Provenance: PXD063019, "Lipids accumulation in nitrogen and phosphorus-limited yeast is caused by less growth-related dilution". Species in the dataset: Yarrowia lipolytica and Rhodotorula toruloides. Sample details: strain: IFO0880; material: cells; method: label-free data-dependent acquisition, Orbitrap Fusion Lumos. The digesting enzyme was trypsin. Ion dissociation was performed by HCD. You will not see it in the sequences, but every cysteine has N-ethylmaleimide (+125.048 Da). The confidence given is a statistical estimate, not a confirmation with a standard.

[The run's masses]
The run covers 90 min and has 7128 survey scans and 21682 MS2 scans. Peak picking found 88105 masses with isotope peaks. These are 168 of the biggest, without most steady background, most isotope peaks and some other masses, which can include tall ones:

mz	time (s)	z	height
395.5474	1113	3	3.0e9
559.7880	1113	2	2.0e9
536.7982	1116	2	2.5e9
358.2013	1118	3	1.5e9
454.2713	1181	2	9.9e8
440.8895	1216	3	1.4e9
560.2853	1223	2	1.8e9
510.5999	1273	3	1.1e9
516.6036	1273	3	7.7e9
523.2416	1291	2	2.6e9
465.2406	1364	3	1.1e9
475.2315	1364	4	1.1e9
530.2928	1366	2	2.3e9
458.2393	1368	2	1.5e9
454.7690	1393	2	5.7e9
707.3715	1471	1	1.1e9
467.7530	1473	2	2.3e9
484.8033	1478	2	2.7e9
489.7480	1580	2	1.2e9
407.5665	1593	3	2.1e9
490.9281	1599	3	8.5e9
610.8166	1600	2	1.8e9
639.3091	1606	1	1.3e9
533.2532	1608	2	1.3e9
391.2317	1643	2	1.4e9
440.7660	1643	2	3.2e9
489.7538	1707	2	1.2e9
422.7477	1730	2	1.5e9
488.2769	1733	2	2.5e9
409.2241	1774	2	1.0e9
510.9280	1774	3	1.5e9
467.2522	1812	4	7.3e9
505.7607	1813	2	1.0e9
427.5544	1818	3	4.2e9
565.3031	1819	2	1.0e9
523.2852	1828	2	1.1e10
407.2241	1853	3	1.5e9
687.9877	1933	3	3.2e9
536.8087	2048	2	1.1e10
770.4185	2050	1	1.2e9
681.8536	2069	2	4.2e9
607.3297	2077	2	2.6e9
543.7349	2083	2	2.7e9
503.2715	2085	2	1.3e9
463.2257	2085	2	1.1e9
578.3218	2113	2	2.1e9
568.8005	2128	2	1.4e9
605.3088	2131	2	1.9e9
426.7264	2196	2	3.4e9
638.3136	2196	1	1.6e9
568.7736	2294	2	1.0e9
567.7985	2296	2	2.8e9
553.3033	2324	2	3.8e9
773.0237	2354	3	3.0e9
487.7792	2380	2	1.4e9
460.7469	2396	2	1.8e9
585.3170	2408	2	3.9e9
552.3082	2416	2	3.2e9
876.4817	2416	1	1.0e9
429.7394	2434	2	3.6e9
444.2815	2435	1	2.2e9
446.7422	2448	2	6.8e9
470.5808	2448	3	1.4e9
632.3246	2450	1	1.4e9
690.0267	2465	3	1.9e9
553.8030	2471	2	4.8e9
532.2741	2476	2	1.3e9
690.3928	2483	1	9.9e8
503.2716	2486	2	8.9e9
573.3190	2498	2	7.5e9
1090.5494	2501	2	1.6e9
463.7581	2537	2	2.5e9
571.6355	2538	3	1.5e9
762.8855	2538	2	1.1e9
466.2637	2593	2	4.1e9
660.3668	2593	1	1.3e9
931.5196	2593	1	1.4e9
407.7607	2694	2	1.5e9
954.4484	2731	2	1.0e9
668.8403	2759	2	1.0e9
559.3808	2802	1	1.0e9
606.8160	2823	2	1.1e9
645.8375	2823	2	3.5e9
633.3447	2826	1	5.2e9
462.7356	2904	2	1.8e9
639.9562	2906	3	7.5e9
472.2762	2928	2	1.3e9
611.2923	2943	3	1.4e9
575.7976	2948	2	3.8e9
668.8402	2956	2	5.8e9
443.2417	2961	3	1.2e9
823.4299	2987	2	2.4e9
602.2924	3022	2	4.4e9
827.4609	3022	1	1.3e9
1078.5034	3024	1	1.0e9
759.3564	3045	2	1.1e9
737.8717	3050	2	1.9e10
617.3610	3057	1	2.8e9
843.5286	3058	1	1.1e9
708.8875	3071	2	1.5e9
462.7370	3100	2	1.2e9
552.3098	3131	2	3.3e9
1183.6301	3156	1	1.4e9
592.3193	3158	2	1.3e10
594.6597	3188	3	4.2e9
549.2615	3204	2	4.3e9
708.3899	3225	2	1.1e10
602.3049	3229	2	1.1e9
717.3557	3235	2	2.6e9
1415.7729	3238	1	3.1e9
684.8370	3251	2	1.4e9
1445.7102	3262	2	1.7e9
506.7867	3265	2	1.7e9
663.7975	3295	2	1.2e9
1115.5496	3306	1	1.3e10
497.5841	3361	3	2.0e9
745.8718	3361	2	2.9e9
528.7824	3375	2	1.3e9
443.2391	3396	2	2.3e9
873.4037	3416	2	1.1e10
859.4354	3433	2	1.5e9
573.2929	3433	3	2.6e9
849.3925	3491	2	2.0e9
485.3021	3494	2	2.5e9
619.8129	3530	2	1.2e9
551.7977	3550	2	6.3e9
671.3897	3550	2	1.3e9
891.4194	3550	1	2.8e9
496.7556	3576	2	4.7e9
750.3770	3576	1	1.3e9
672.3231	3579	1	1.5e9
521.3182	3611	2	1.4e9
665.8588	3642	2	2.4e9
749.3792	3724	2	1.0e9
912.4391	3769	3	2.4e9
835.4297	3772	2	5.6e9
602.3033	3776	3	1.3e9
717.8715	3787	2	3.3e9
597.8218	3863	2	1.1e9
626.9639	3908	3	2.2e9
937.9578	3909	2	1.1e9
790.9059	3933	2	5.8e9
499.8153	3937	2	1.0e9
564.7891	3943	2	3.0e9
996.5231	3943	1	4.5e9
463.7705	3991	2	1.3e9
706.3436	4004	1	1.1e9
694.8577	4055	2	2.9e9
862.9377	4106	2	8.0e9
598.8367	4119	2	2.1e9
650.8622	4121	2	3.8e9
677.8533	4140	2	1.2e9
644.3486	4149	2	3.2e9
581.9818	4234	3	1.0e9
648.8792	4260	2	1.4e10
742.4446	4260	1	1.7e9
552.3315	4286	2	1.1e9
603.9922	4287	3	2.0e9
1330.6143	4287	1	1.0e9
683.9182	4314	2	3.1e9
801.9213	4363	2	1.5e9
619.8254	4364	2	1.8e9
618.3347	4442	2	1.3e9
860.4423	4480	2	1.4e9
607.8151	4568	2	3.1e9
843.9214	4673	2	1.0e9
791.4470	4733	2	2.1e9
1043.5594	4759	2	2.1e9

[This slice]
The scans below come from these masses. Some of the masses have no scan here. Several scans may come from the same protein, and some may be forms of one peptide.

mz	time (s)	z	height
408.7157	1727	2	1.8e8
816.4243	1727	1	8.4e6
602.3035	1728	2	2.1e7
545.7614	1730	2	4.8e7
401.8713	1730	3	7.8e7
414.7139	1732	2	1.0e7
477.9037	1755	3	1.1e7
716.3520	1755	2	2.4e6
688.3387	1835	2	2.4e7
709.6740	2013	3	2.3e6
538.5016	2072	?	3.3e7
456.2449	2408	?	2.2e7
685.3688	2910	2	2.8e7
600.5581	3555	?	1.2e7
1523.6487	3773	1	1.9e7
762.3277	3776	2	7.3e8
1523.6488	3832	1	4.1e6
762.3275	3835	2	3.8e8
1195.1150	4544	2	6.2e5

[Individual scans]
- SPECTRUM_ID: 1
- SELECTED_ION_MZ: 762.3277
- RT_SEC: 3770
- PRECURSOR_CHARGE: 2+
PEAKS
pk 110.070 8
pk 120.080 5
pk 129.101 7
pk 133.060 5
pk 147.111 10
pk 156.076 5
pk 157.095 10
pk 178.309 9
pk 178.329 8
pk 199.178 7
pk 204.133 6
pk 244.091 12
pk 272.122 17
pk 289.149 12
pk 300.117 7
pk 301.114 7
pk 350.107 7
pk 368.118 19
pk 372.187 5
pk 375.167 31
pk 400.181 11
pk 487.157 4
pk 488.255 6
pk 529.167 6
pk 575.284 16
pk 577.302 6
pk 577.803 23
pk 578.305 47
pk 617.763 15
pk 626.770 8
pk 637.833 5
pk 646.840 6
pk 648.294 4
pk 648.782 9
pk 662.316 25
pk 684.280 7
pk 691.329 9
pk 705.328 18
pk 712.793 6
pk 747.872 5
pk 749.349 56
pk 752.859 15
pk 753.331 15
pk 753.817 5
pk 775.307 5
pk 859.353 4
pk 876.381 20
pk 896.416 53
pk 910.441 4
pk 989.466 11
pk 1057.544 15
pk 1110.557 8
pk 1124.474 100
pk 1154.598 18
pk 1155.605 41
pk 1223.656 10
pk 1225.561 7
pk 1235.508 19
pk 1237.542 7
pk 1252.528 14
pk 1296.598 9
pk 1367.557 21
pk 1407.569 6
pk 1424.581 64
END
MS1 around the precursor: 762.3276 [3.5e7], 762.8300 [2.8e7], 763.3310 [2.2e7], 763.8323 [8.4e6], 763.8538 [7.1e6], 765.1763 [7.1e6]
Explained peaks: 147.111 -> y(1)+ | 375.167 -> y(2)+ | 488.255 -> y(3)+ | 575.284 -> y(4)+ | 662.316 -> y(5)+ | 749.349 -> y(6)+ | 896.416 -> y(7)+ | 1124.474 -> y(8)+ | 1252.528 -> y(9)+ | 626.770 -> y(9)++ | 1367.557 -> y(10)+ | 684.280 -> y(10)++ | 1424.581 -> y(11)+ | 712.793 -> y(11)++ | 157.095 -> b(2)+ | 272.122 -> b(3)+ | 400.181 -> b(4)+ | 775.307 -> b(6)+ | 1235.508 -> y(9)-NH3+ | 617.763 -> y(9)-H2O++ | 129.101 -> a(2)+ | 372.187 -> a(4)+ | 753.817 -> parent-NH3++ | 244.091 -> int DQ | 301.114 -> int GDQ | 529.167 -> int GDQC | 120.080 -> immonium F
Candidates:
#1 VGDQCFSSSICK	99%

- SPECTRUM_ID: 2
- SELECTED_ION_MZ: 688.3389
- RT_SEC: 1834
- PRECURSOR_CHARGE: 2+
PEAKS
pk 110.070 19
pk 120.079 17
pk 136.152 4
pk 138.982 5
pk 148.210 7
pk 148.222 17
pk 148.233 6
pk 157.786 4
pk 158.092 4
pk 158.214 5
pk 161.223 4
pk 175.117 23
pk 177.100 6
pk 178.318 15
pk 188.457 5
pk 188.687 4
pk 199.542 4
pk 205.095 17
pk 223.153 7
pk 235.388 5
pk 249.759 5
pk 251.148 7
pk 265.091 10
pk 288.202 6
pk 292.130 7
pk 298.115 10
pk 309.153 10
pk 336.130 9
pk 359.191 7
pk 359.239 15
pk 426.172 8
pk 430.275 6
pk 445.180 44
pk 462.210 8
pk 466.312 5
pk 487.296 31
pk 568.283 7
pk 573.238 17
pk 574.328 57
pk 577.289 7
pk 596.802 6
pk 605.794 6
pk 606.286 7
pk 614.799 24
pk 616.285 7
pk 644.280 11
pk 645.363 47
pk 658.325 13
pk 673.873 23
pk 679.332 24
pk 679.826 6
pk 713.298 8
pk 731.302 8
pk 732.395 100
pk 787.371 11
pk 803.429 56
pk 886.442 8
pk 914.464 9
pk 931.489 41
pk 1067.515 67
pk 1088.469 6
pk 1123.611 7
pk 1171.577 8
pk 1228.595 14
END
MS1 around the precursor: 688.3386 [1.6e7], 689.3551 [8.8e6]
Explained peaks: 175.117 -> y(1)+ | 288.202 -> y(2)+ | 359.239 -> y(3)+ | 430.275 -> y(4)+ | 487.296 -> y(5)+ | 574.328 -> y(6)+ | 645.363 -> y(7)+ | 732.395 -> y(8)+ | 803.429 -> y(9)+ | 931.489 -> y(10)+ | 1171.577 -> y(12)+ | 1228.595 -> y(13)+ | 614.799 -> y(13)++ | 205.095 -> b(2)+ | 292.130 -> b(3)+ | 445.180 -> b(4)+ | 573.238 -> b(5)+ | 644.280 -> b(6)+ | 731.302 -> b(7)+ | 1088.469 -> b(12)+ | 158.092 -> y(1)-NH3+ | 914.464 -> y(10)-NH3+ | 1067.515 -> y(11)-NH3+ | 577.289 -> y(12)-H2O++ | 605.794 -> y(13)-H2O++ | 606.286 -> y(13)-NH3++ | 713.298 -> b(7)-H2O+ | 177.100 -> a(2)+ | 679.332 -> parent-H2O++ | 679.826 -> parent-NH3++ | 298.115 -> int GSH(+15.99) | 426.172 -> int GSH(+15.99)Q | 110.070 -> immonium H | 120.079 -> immonium F
Candidates:
#1 FGSH(+15.99)QASASGAALR	90%

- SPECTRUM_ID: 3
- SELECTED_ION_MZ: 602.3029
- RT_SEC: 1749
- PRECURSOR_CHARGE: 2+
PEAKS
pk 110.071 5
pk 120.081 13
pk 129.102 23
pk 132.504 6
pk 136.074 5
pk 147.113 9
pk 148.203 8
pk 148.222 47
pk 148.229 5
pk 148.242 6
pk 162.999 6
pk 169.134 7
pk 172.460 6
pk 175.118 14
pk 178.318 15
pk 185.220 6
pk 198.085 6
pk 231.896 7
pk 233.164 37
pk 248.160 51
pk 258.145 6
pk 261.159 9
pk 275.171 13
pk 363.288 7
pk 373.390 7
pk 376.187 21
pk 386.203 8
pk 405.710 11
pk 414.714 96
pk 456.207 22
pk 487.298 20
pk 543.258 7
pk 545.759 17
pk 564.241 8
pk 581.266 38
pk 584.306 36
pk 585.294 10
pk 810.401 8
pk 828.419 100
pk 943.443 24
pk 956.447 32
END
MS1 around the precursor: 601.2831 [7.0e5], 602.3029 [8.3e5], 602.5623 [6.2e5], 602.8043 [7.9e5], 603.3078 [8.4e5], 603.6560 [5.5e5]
Explained peaks: 147.113 -> y(1)+ | 248.160 -> y(2)+ | 828.419 -> y(7)+ | 414.714 -> y(7)++ | 943.443 -> y(8)+ | 545.759 -> y(9)++ | 261.159 -> b(2)+ | 376.187 -> b(3)+ | 956.447 -> b(8)+ | 129.102 -> y(1)-H2O+ | 810.401 -> y(7)-H2O+ | 405.710 -> y(7)-H2O++ | 233.164 -> a(2)+ | 581.266 -> int PPRDD | 120.081 -> immonium F
Candidates:
#1 IFDPPRDDTK	99%

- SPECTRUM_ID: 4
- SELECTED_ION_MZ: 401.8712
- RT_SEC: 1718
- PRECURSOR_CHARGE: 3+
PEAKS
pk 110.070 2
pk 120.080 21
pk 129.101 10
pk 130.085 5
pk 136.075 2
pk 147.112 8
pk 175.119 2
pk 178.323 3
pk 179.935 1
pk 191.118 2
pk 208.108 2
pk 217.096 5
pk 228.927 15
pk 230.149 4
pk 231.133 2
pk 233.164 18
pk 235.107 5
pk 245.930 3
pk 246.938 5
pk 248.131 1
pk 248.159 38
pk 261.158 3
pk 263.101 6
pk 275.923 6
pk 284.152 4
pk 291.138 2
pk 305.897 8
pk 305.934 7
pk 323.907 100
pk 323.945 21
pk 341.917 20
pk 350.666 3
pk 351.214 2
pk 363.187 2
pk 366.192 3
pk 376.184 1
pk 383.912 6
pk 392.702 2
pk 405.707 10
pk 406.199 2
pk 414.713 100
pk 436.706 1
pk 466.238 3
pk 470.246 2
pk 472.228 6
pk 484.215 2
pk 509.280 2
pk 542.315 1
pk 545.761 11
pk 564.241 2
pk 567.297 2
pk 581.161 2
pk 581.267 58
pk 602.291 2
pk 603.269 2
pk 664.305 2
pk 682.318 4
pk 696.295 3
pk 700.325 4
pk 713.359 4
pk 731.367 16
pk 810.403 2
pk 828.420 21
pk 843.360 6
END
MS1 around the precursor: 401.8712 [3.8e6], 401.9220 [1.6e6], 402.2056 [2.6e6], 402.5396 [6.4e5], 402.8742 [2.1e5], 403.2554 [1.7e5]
Same neutral mass as scan 3, at another charge. Recurring here: that scan's b(2)+, b(3)+, y(1)+, y(2)+, y(7)+, y(7)++ and y(9)++.
Explained peaks: 147.112 -> y(1)+ | 248.159 -> y(2)+ | 363.187 -> y(3)+ | 731.367 -> y(6)+ | 366.192 -> y(6)++ | 828.420 -> y(7)+ | 414.713 -> y(7)++ | 472.228 -> y(8)++ | 545.761 -> y(9)++ | 261.158 -> b(2)+ | 376.184 -> b(3)+ | 129.101 -> y(1)-H2O+ | 130.085 -> y(1)-NH3+ | 230.149 -> y(2)-H2O+ | 231.133 -> y(2)-NH3+ | 713.359 -> y(6)-H2O+ | 810.403 -> y(7)-H2O+ | 405.707 -> y(7)-H2O++ | 406.199 -> y(7)-NH3++ | 233.164 -> a(2)+ | 235.107 -> int FD-CO | 263.101 -> int FD | 351.214 -> int PPR | 466.238 -> int DPPR | 484.215 -> int PRDD | 581.267 -> int PPRDD | 682.318 -> int PPRDDT | 120.080 -> immonium F
Candidates:
#1 IFDPPRDDTK	99%

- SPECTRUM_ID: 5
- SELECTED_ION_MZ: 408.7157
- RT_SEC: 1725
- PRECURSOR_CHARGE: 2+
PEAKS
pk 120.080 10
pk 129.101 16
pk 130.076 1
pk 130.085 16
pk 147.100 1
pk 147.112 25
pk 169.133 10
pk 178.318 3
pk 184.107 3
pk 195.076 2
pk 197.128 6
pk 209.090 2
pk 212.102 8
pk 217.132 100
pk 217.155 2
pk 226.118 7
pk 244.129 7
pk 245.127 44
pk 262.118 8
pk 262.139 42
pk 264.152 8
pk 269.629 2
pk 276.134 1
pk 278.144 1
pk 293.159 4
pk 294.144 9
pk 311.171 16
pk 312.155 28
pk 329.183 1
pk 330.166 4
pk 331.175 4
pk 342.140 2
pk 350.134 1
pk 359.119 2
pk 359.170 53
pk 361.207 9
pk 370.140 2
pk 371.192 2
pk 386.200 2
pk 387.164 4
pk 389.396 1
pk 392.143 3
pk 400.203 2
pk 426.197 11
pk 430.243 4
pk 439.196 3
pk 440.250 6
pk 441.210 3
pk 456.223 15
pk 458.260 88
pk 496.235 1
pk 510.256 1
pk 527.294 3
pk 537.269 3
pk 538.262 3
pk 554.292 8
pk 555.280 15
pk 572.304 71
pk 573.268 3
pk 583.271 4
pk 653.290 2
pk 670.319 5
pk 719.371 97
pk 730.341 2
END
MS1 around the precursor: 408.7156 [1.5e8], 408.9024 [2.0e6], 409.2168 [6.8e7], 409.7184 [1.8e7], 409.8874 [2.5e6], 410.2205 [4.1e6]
Explained peaks: 147.112 -> y(1)+ | 262.139 -> y(2)+ | 361.207 -> y(3)+ | 458.260 -> y(4)+ | 572.304 -> y(5)+ | 719.371 -> y(6)+ | 245.127 -> b(2)+ | 359.170 -> b(3)+ | 456.223 -> b(4)+ | 670.319 -> b(6)+ | 129.101 -> y(1)-H2O+ | 130.085 -> y(1)-NH3+ | 244.129 -> y(2)-H2O+ | 440.250 -> y(4)-H2O+ | 554.292 -> y(5)-H2O+ | 555.280 -> y(5)-NH3+ | 278.144 -> y(5)-NH3++ | 342.140 -> b(3)-NH3+ | 439.196 -> b(4)-NH3+ | 538.262 -> b(5)-NH3+ | 653.290 -> b(6)-NH3+ | 217.132 -> a(2)+ | 331.175 -> a(3)+ | 400.203 -> parent-NH3++ | 169.133 -> int PV-CO | 184.107 -> int NP-CO | 197.128 -> int PV | 212.102 -> int NP | 262.118 -> int FN | 311.171 -> int NPV | 312.155 -> int PVD | 426.197 -> int NPVD | 120.080 -> immonium F
Candidates:
#1 PFNPVDK	99%

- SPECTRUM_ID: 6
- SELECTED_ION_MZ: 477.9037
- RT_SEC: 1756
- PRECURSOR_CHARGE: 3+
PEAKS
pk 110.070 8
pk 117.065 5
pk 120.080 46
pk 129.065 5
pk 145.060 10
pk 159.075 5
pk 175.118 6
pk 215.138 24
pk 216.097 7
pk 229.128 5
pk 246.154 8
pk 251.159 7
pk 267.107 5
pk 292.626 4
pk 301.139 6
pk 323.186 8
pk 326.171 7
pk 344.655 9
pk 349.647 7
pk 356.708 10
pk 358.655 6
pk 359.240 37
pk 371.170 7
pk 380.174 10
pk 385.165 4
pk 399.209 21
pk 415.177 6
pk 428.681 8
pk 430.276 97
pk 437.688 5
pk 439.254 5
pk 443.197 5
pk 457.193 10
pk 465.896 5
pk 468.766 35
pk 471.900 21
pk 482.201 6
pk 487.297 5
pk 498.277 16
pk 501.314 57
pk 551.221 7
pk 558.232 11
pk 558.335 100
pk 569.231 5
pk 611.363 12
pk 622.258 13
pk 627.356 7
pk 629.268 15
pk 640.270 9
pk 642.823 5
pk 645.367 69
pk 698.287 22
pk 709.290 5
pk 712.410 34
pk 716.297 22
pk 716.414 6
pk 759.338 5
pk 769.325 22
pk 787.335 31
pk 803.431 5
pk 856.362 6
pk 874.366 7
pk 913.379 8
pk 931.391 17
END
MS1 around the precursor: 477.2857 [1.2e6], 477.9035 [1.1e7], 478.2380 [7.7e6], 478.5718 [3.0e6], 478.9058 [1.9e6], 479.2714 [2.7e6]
Relative to scan 2, the neutral mass is about 56.03 Da heavier. Shifted by that mass, divided by the ion's charge: that scan's b(5)+ to 629.268 (b(6)+ here), b(7)+ to 787.335 (b(8)+ here), y(13)++ to 642.823 (y(14)++ here).
Explained peaks: 246.154 -> y(2)+ | 359.240 -> y(3)+ | 430.276 -> y(4)+ | 501.314 -> y(5)+ | 251.159 -> y(5)++ | 558.335 -> y(6)+ | 645.367 -> y(7)+ | 323.186 -> y(7)++ | 716.414 -> y(8)+ | 803.431 -> y(9)+ | 642.823 -> y(14)++ | 558.232 -> b(5)+ | 629.268 -> b(6)+ | 716.297 -> b(7)+ | 358.655 -> b(7)++ | 787.335 -> b(8)+ | 874.366 -> b(9)+ | 437.688 -> b(9)++ | 931.391 -> b(10)+ | 229.128 -> y(2)-NH3+ | 627.356 -> y(7)-H2O+ | 698.287 -> b(7)-H2O+ | 349.647 -> b(7)-H2O++ | 769.325 -> b(8)-H2O+ | 385.165 -> b(8)-H2O++ | 856.362 -> b(9)-H2O+ | 428.681 -> b(9)-H2O++ | 913.379 -> b(10)-H2O+ | 457.193 -> b(10)-H2O++ | 759.338 -> a(8)+ | 471.900 -> parent-H2O+++ | 117.065 -> int GS-CO | 129.065 -> int GA | 145.060 -> int GS | 159.075 -> int AS | 216.097 -> int ASG | 267.107 -> int HQ(+0.98) | 110.070 -> immonium H | 120.080 -> immonium F
Candidates:
#1 FGSHQ(+0.98)ASASGAALRA	95%

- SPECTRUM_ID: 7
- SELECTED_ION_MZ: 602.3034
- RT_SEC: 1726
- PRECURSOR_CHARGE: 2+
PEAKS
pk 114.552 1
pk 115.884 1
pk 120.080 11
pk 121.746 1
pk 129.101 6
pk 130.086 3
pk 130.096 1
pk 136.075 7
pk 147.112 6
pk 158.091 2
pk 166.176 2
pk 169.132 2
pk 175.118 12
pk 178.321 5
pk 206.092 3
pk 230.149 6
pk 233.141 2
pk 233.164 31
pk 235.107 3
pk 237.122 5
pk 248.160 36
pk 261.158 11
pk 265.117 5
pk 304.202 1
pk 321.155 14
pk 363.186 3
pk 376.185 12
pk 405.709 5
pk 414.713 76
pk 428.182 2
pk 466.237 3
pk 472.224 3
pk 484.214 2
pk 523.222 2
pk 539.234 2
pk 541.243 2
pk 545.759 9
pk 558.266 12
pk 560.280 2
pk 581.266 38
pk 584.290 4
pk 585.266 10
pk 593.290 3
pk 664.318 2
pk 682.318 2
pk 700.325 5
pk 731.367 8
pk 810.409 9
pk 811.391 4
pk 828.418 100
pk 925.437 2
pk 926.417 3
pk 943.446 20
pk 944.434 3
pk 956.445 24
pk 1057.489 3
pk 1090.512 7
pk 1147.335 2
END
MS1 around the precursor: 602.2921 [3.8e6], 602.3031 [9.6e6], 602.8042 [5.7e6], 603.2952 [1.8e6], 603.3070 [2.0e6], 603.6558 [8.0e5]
Same neutral mass as scan 4, at another charge and at about the same time. Shared peaks include scan 4's y(1)+, y(2)+, y(3)+, y(6)+, y(7)+, y(7)++, y(8)++ and y(9)++.
Explained peaks: 147.112 -> y(1)+ | 248.160 -> y(2)+ | 363.186 -> y(3)+ | 731.367 -> y(6)+ | 828.418 -> y(7)+ | 414.713 -> y(7)++ | 943.446 -> y(8)+ | 472.224 -> y(8)++ | 1090.512 -> y(9)+ | 545.759 -> y(9)++ | 261.158 -> b(2)+ | 376.185 -> b(3)+ | 956.445 -> b(8)+ | 1057.489 -> b(9)+ | 129.101 -> y(1)-H2O+ | 130.086 -> y(1)-NH3+ | 230.149 -> y(2)-H2O+ | 810.409 -> y(7)-H2O+ | 811.391 -> y(7)-NH3+ | 405.709 -> y(7)-H2O++ | 925.437 -> y(8)-H2O+ | 926.417 -> y(8)-NH3+ | 233.164 -> a(2)+ | 593.290 -> parent-H2O++ | 466.237 -> int DPPR | 484.214 -> int PRDD | 581.266 -> int PPRDD | 682.318 -> int PPRDDT | 120.080 -> immonium F
Candidates:
#1 IFDPPRDDTK	99%

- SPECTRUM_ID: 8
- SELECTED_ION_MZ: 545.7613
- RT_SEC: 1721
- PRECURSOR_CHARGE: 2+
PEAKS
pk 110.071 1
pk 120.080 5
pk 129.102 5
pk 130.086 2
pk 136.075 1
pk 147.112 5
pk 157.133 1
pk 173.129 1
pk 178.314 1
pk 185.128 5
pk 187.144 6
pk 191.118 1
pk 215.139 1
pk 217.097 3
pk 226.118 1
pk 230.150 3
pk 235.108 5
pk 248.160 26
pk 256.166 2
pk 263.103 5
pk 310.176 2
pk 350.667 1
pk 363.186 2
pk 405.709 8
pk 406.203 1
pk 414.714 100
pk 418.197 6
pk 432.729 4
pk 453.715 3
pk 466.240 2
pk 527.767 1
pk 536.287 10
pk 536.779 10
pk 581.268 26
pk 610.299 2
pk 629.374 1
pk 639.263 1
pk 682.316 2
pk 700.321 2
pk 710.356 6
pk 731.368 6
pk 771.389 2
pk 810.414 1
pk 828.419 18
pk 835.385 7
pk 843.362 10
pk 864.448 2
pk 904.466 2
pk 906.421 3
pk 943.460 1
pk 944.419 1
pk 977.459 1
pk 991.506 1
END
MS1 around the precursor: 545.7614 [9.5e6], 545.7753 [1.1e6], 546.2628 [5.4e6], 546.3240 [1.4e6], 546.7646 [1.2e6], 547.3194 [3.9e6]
Against scan 3, this peptide measures about 113.08 Da lighter. The two peak together, so the shorter may have broken off the longer in the ion source. Recurring here: that scan's y(1)+, y(2)+, y(7)+ and y(7)++. Moved by the same mass: that scan's b(3)+ to 263.103 (b(2)+ here), b(8)+ to 843.362 (b(7)+ here).
Explained peaks: 147.112 -> y(1)+ | 248.160 -> y(2)+ | 363.186 -> y(3)+ | 731.368 -> y(6)+ | 828.419 -> y(7)+ | 414.714 -> y(7)++ | 263.103 -> b(2)+ | 843.362 -> b(7)+ | 944.419 -> b(8)+ | 129.102 -> y(1)-H2O+ | 130.086 -> y(1)-NH3+ | 230.150 -> y(2)-H2O+ | 810.414 -> y(7)-H2O+ | 405.709 -> y(7)-H2O++ | 406.203 -> y(7)-NH3++ | 235.108 -> a(2)+ | 466.240 -> int DPPR | 581.268 -> int PPRDD | 682.316 -> int PPRDDT | 120.080 -> immonium F
Candidates:
#1 FDPPRDDTK	99%

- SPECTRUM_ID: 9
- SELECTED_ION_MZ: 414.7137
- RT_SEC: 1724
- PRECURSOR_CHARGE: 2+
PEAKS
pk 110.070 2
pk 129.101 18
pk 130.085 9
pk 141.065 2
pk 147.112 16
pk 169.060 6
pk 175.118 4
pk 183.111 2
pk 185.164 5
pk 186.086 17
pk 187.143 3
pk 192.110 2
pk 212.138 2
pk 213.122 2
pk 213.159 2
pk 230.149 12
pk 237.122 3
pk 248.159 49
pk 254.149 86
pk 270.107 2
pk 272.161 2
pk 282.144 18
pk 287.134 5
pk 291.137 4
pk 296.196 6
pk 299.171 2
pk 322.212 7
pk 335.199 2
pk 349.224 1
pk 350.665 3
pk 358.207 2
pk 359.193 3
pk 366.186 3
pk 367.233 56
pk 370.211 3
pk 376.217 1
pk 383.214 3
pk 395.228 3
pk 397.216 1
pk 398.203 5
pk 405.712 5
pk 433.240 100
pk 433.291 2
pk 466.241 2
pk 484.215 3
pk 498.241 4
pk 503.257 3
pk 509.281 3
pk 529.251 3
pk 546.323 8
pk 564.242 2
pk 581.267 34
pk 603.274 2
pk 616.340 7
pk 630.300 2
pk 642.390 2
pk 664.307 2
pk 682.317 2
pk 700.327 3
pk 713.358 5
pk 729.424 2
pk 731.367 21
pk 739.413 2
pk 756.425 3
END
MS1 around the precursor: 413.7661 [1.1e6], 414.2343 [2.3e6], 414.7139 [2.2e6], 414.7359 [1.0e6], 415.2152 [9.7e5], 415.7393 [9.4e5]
Against scan 8, the neutral mass is about 262.10 Da lighter. The peaks in common include that scan's y(1)+, y(2)+ and y(6)+. Moved by the same mass: scan 8's b(7)+ to 581.267 (b(5)+ here), b(8)+ to 682.317 (b(6)+ here).
Explained peaks: 147.112 -> y(1)+ | 248.159 -> y(2)+ | 731.367 -> y(6)+ | 366.186 -> y(6)++ | 466.241 -> b(4)+ | 581.267 -> b(5)+ | 291.137 -> b(5)++ | 682.317 -> b(6)+ | 129.101 -> y(1)-H2O+ | 130.085 -> y(1)-NH3+ | 230.149 -> y(2)-H2O+ | 713.358 -> y(6)-H2O+ | 564.242 -> b(5)-NH3+ | 664.307 -> b(6)-H2O+ | 405.712 -> parent-H2O++ | 484.215 -> int PRDD
Candidates:
#1 PPRDDTK	90%

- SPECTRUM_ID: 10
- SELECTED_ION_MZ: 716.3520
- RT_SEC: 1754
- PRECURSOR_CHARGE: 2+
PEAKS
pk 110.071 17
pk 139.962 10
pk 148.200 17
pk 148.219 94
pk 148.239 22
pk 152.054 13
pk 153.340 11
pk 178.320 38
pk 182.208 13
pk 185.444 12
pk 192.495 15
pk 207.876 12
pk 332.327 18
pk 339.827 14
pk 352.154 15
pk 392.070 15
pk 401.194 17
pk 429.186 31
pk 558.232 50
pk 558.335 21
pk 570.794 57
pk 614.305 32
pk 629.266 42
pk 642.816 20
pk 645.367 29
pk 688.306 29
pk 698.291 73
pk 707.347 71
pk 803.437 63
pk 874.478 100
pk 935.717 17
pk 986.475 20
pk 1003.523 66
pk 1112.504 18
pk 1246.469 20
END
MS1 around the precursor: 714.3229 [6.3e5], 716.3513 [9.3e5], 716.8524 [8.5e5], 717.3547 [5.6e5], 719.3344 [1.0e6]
The same neutral mass as scan 6, at another charge and at about the same time. Recurring here: that scan's b(5)+, b(6)+, y(6)+, y(7)+, y(9)+ and y(14)++.
Explained peaks: 558.335 -> y(6)+ | 645.367 -> y(7)+ | 803.437 -> y(9)+ | 874.478 -> y(10)+ | 1003.523 -> y(11)+ | 570.794 -> y(12)++ | 614.305 -> y(13)++ | 642.816 -> y(14)++ | 429.186 -> b(4)+ | 558.232 -> b(5)+ | 629.266 -> b(6)+ | 986.475 -> y(11)-NH3+ | 698.291 -> b(7)-H2O+ | 401.194 -> a(4)+ | 707.347 -> parent-H2O++ | 110.071 -> immonium H
Candidates:
#1 FGSHQ(+0.98)ASASGAALRA	99%

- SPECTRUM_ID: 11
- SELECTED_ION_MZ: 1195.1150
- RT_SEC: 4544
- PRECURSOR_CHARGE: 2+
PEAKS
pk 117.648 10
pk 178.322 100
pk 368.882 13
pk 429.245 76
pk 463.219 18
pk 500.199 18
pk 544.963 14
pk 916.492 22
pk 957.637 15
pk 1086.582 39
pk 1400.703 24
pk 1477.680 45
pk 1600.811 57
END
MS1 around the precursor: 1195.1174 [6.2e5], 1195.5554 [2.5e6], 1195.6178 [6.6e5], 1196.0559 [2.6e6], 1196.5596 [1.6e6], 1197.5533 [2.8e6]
Explained peaks: 429.245 -> y(4)+ | 1086.582 -> y(11)+ | 1400.703 -> y(14)+ | 1600.811 -> y(16)+ | 463.219 -> b(4)+
Candidates:
#1 LYDAINVSIDQAGLTGESLPQGK	60%
#2 anything else	40%

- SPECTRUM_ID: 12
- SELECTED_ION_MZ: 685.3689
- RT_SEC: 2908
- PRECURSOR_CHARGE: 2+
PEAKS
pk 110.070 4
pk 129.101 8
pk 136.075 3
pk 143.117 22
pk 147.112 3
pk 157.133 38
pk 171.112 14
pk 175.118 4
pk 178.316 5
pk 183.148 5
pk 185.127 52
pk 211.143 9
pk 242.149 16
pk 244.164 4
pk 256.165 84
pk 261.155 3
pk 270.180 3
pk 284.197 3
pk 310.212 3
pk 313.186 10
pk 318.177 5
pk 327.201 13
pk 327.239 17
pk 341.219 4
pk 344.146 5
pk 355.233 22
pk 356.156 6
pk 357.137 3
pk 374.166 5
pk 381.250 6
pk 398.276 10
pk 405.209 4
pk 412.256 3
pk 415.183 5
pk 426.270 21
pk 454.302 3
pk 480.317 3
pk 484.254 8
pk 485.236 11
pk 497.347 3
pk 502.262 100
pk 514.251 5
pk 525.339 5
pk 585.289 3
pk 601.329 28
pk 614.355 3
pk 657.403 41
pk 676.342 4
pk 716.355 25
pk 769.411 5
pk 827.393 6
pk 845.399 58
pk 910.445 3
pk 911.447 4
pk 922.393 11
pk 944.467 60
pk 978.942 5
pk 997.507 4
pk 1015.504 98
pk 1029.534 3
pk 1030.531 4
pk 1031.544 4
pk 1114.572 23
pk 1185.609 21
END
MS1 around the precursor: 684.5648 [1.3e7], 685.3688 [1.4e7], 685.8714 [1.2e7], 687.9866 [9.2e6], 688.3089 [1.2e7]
Explained peaks: 147.112 -> y(1)+ | 261.155 -> y(2)+ | 318.177 -> y(3)+ | 405.209 -> y(4)+ | 502.262 -> y(5)+ | 601.329 -> y(6)+ | 716.355 -> y(7)+ | 845.399 -> y(8)+ | 944.467 -> y(9)+ | 1015.504 -> y(10)+ | 1114.572 -> y(11)+ | 1185.609 -> y(12)+ | 185.127 -> b(2)+ | 256.165 -> b(3)+ | 355.233 -> b(4)+ | 426.270 -> b(5)+ | 525.339 -> b(6)+ | 769.411 -> b(8)+ | 129.101 -> y(1)-H2O+ | 484.254 -> y(5)-H2O+ | 485.236 -> y(5)-NH3+ | 827.393 -> y(8)-H2O+ | 157.133 -> a(2)+ | 327.239 -> a(4)+ | 398.276 -> a(5)+ | 497.347 -> a(6)+ | 143.117 -> int AV-CO | 171.112 -> int AV | 242.149 -> int AVA | 270.180 -> int VAV | 284.197 -> int LAV | 341.219 -> int AVAV | 344.146 -> int VED | 356.156 -> int PSGN | 415.183 -> int AVED
Candidates:
#1 ALAVAVEDVPSGNK	99%

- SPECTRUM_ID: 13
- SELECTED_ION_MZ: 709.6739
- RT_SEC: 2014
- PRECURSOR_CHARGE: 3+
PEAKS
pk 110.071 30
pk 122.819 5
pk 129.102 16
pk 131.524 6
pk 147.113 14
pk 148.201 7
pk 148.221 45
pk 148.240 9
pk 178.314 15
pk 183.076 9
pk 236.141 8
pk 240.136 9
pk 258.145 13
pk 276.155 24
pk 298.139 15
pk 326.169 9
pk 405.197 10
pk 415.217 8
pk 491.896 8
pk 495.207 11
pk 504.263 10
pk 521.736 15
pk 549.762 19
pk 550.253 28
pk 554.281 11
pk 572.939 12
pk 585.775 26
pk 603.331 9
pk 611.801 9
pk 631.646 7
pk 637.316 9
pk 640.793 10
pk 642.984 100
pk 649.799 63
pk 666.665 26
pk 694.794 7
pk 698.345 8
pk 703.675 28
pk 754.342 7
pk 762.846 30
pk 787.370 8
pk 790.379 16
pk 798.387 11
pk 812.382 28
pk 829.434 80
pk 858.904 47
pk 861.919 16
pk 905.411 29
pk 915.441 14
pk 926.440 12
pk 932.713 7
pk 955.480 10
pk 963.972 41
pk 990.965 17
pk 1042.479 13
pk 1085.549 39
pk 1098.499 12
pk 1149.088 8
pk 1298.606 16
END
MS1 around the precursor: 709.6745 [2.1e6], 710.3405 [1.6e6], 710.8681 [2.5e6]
Explained peaks: 147.113 -> y(1)+ | 276.155 -> y(2)+ | 405.197 -> y(3)+ | 504.263 -> y(4)+ | 603.331 -> y(5)+ | 829.434 -> y(7)+ | 415.217 -> y(7)++ | 1085.549 -> y(10)+ | 611.801 -> y(11)++ | 790.379 -> y(14)++ | 858.904 -> y(15)++ | 915.441 -> y(16)++ | 963.972 -> y(17)++ | 642.984 -> y(17)+++ | 666.665 -> y(18)+++ | 298.139 -> b(3)+ | 905.411 -> b(8)+ | 1042.479 -> b(9)+ | 521.736 -> b(9)++ | 550.253 -> b(10)++ | 585.775 -> b(11)++ | 1298.606 -> b(12)+ | 649.799 -> b(12)++ | 762.846 -> b(14)++ | 812.382 -> b(15)++ | 861.919 -> b(16)++ | 926.440 -> b(17)++ | 990.965 -> b(18)++ | 129.102 -> y(1)-H2O+ | 258.145 -> y(2)-H2O+ | 183.076 -> b(2)-H2O+ | 640.793 -> b(12)-H2O++ | 754.342 -> b(14)-NH3++ | 703.675 -> parent-H2O+++ | 326.169 -> int PEV | 554.281 -> int PEVVE | 110.071 -> immonium H
Candidates:
#1 (+42.01)-SAPLHNNEHGAQPEVVEEK	99%

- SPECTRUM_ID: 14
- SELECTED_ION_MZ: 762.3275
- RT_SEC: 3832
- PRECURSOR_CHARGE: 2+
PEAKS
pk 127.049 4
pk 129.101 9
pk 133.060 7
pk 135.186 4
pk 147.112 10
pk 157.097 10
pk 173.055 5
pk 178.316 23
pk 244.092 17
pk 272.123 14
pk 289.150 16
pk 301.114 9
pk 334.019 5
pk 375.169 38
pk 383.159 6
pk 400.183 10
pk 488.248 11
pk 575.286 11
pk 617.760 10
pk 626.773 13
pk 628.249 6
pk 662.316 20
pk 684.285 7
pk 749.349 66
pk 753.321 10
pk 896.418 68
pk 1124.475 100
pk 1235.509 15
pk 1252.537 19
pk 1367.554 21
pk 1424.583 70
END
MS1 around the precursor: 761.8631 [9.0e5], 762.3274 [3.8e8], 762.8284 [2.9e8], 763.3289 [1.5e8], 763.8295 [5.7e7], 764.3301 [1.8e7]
Same precursor as scan 1. Shared peaks include scan 1's y(6)+, y(7)+, y(8)+, y(9)+, y(9)++, y(10)+, y(10)++ and y(11)+.
Explained peaks: 147.112 -> y(1)+ | 375.169 -> y(2)+ | 488.248 -> y(3)+ | 575.286 -> y(4)+ | 662.316 -> y(5)+ | 749.349 -> y(6)+ | 896.418 -> y(7)+ | 1124.475 -> y(8)+ | 1252.537 -> y(9)+ | 626.773 -> y(9)++ | 1367.554 -> y(10)+ | 684.285 -> y(10)++ | 1424.583 -> y(11)+ | 157.097 -> b(2)+ | 272.123 -> b(3)+ | 400.183 -> b(4)+ | 1235.509 -> y(9)-NH3+ | 617.760 -> y(9)-H2O++ | 383.159 -> b(4)-NH3+ | 129.101 -> a(2)+ | 753.321 -> parent-H2O++ | 173.055 -> int GD | 244.092 -> int DQ | 301.114 -> int GDQ
Candidates:
#1 VGDQCFSSSICK	99%

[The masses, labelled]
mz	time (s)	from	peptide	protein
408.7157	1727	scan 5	PFNPVDK	Plasma membrane ATPase (A0A0K3C9M6)
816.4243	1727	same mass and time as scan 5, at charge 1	PFNPVDK	Plasma membrane ATPase (A0A0K3C9M6)
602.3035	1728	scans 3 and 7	IFDPPRDDTK	Plasma membrane ATPase (A0A0K3C9M6)
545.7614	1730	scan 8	FDPPRDDTK	Plasma membrane ATPase (A0A0K3C9M6)
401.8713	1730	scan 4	IFDPPRDDTK	Plasma membrane ATPase (A0A0K3C9M6)
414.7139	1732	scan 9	PPRDDTK	Plasma membrane ATPase (A0A0K3C9M6)
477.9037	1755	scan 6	FGSHQ(+0.98)ASASGAALRA	Plasma membrane ATPase (A0A0K3C9M6)
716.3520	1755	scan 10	FGSHQ(+0.98)ASASGAALRA	Plasma membrane ATPase (A0A0K3C9M6)
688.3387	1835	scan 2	FGSH(+15.99)QASASGAALR	Plasma membrane ATPase (A0A0K3C9M6)
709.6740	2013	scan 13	(+42.01)-SAPLHNNEHGAQPEVVEEK	Plasma membrane ATPase (A0A0K3C9M6)
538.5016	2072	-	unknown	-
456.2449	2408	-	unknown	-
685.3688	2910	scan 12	ALAVAVEDVPSGNK	Plasma membrane ATPase (A0A0K3C9M6)
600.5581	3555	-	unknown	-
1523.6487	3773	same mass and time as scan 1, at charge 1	VGDQCFSSSICK	Plasma membrane ATPase (A0A0K3C9M6)
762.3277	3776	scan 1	VGDQCFSSSICK	Plasma membrane ATPase (A0A0K3C9M6)
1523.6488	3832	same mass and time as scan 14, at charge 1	VGDQCFSSSICK	Plasma membrane ATPase (A0A0K3C9M6)
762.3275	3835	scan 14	VGDQCFSSSICK	Plasma membrane ATPase (A0A0K3C9M6)
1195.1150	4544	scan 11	LYDAINVSIDQAGLTGESLPQGK (uncertain)	Plasma membrane ATPase (A0A0K3C9M6), if the peptide is right

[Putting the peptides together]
- Scans 1, 2, 3, 4, 5, 6, 7, 8, 9, 10, 12, 13 and 14: 9 peptides of Plasma membrane ATPase (FGENESH: predicted gene_4.96, A0A0K3C9M6). These scans cover residues 2-20, 267-278, 474-480, 535-548, 563-572 and 987-1001 of its 1001 residues. Scan 11 may belong here too.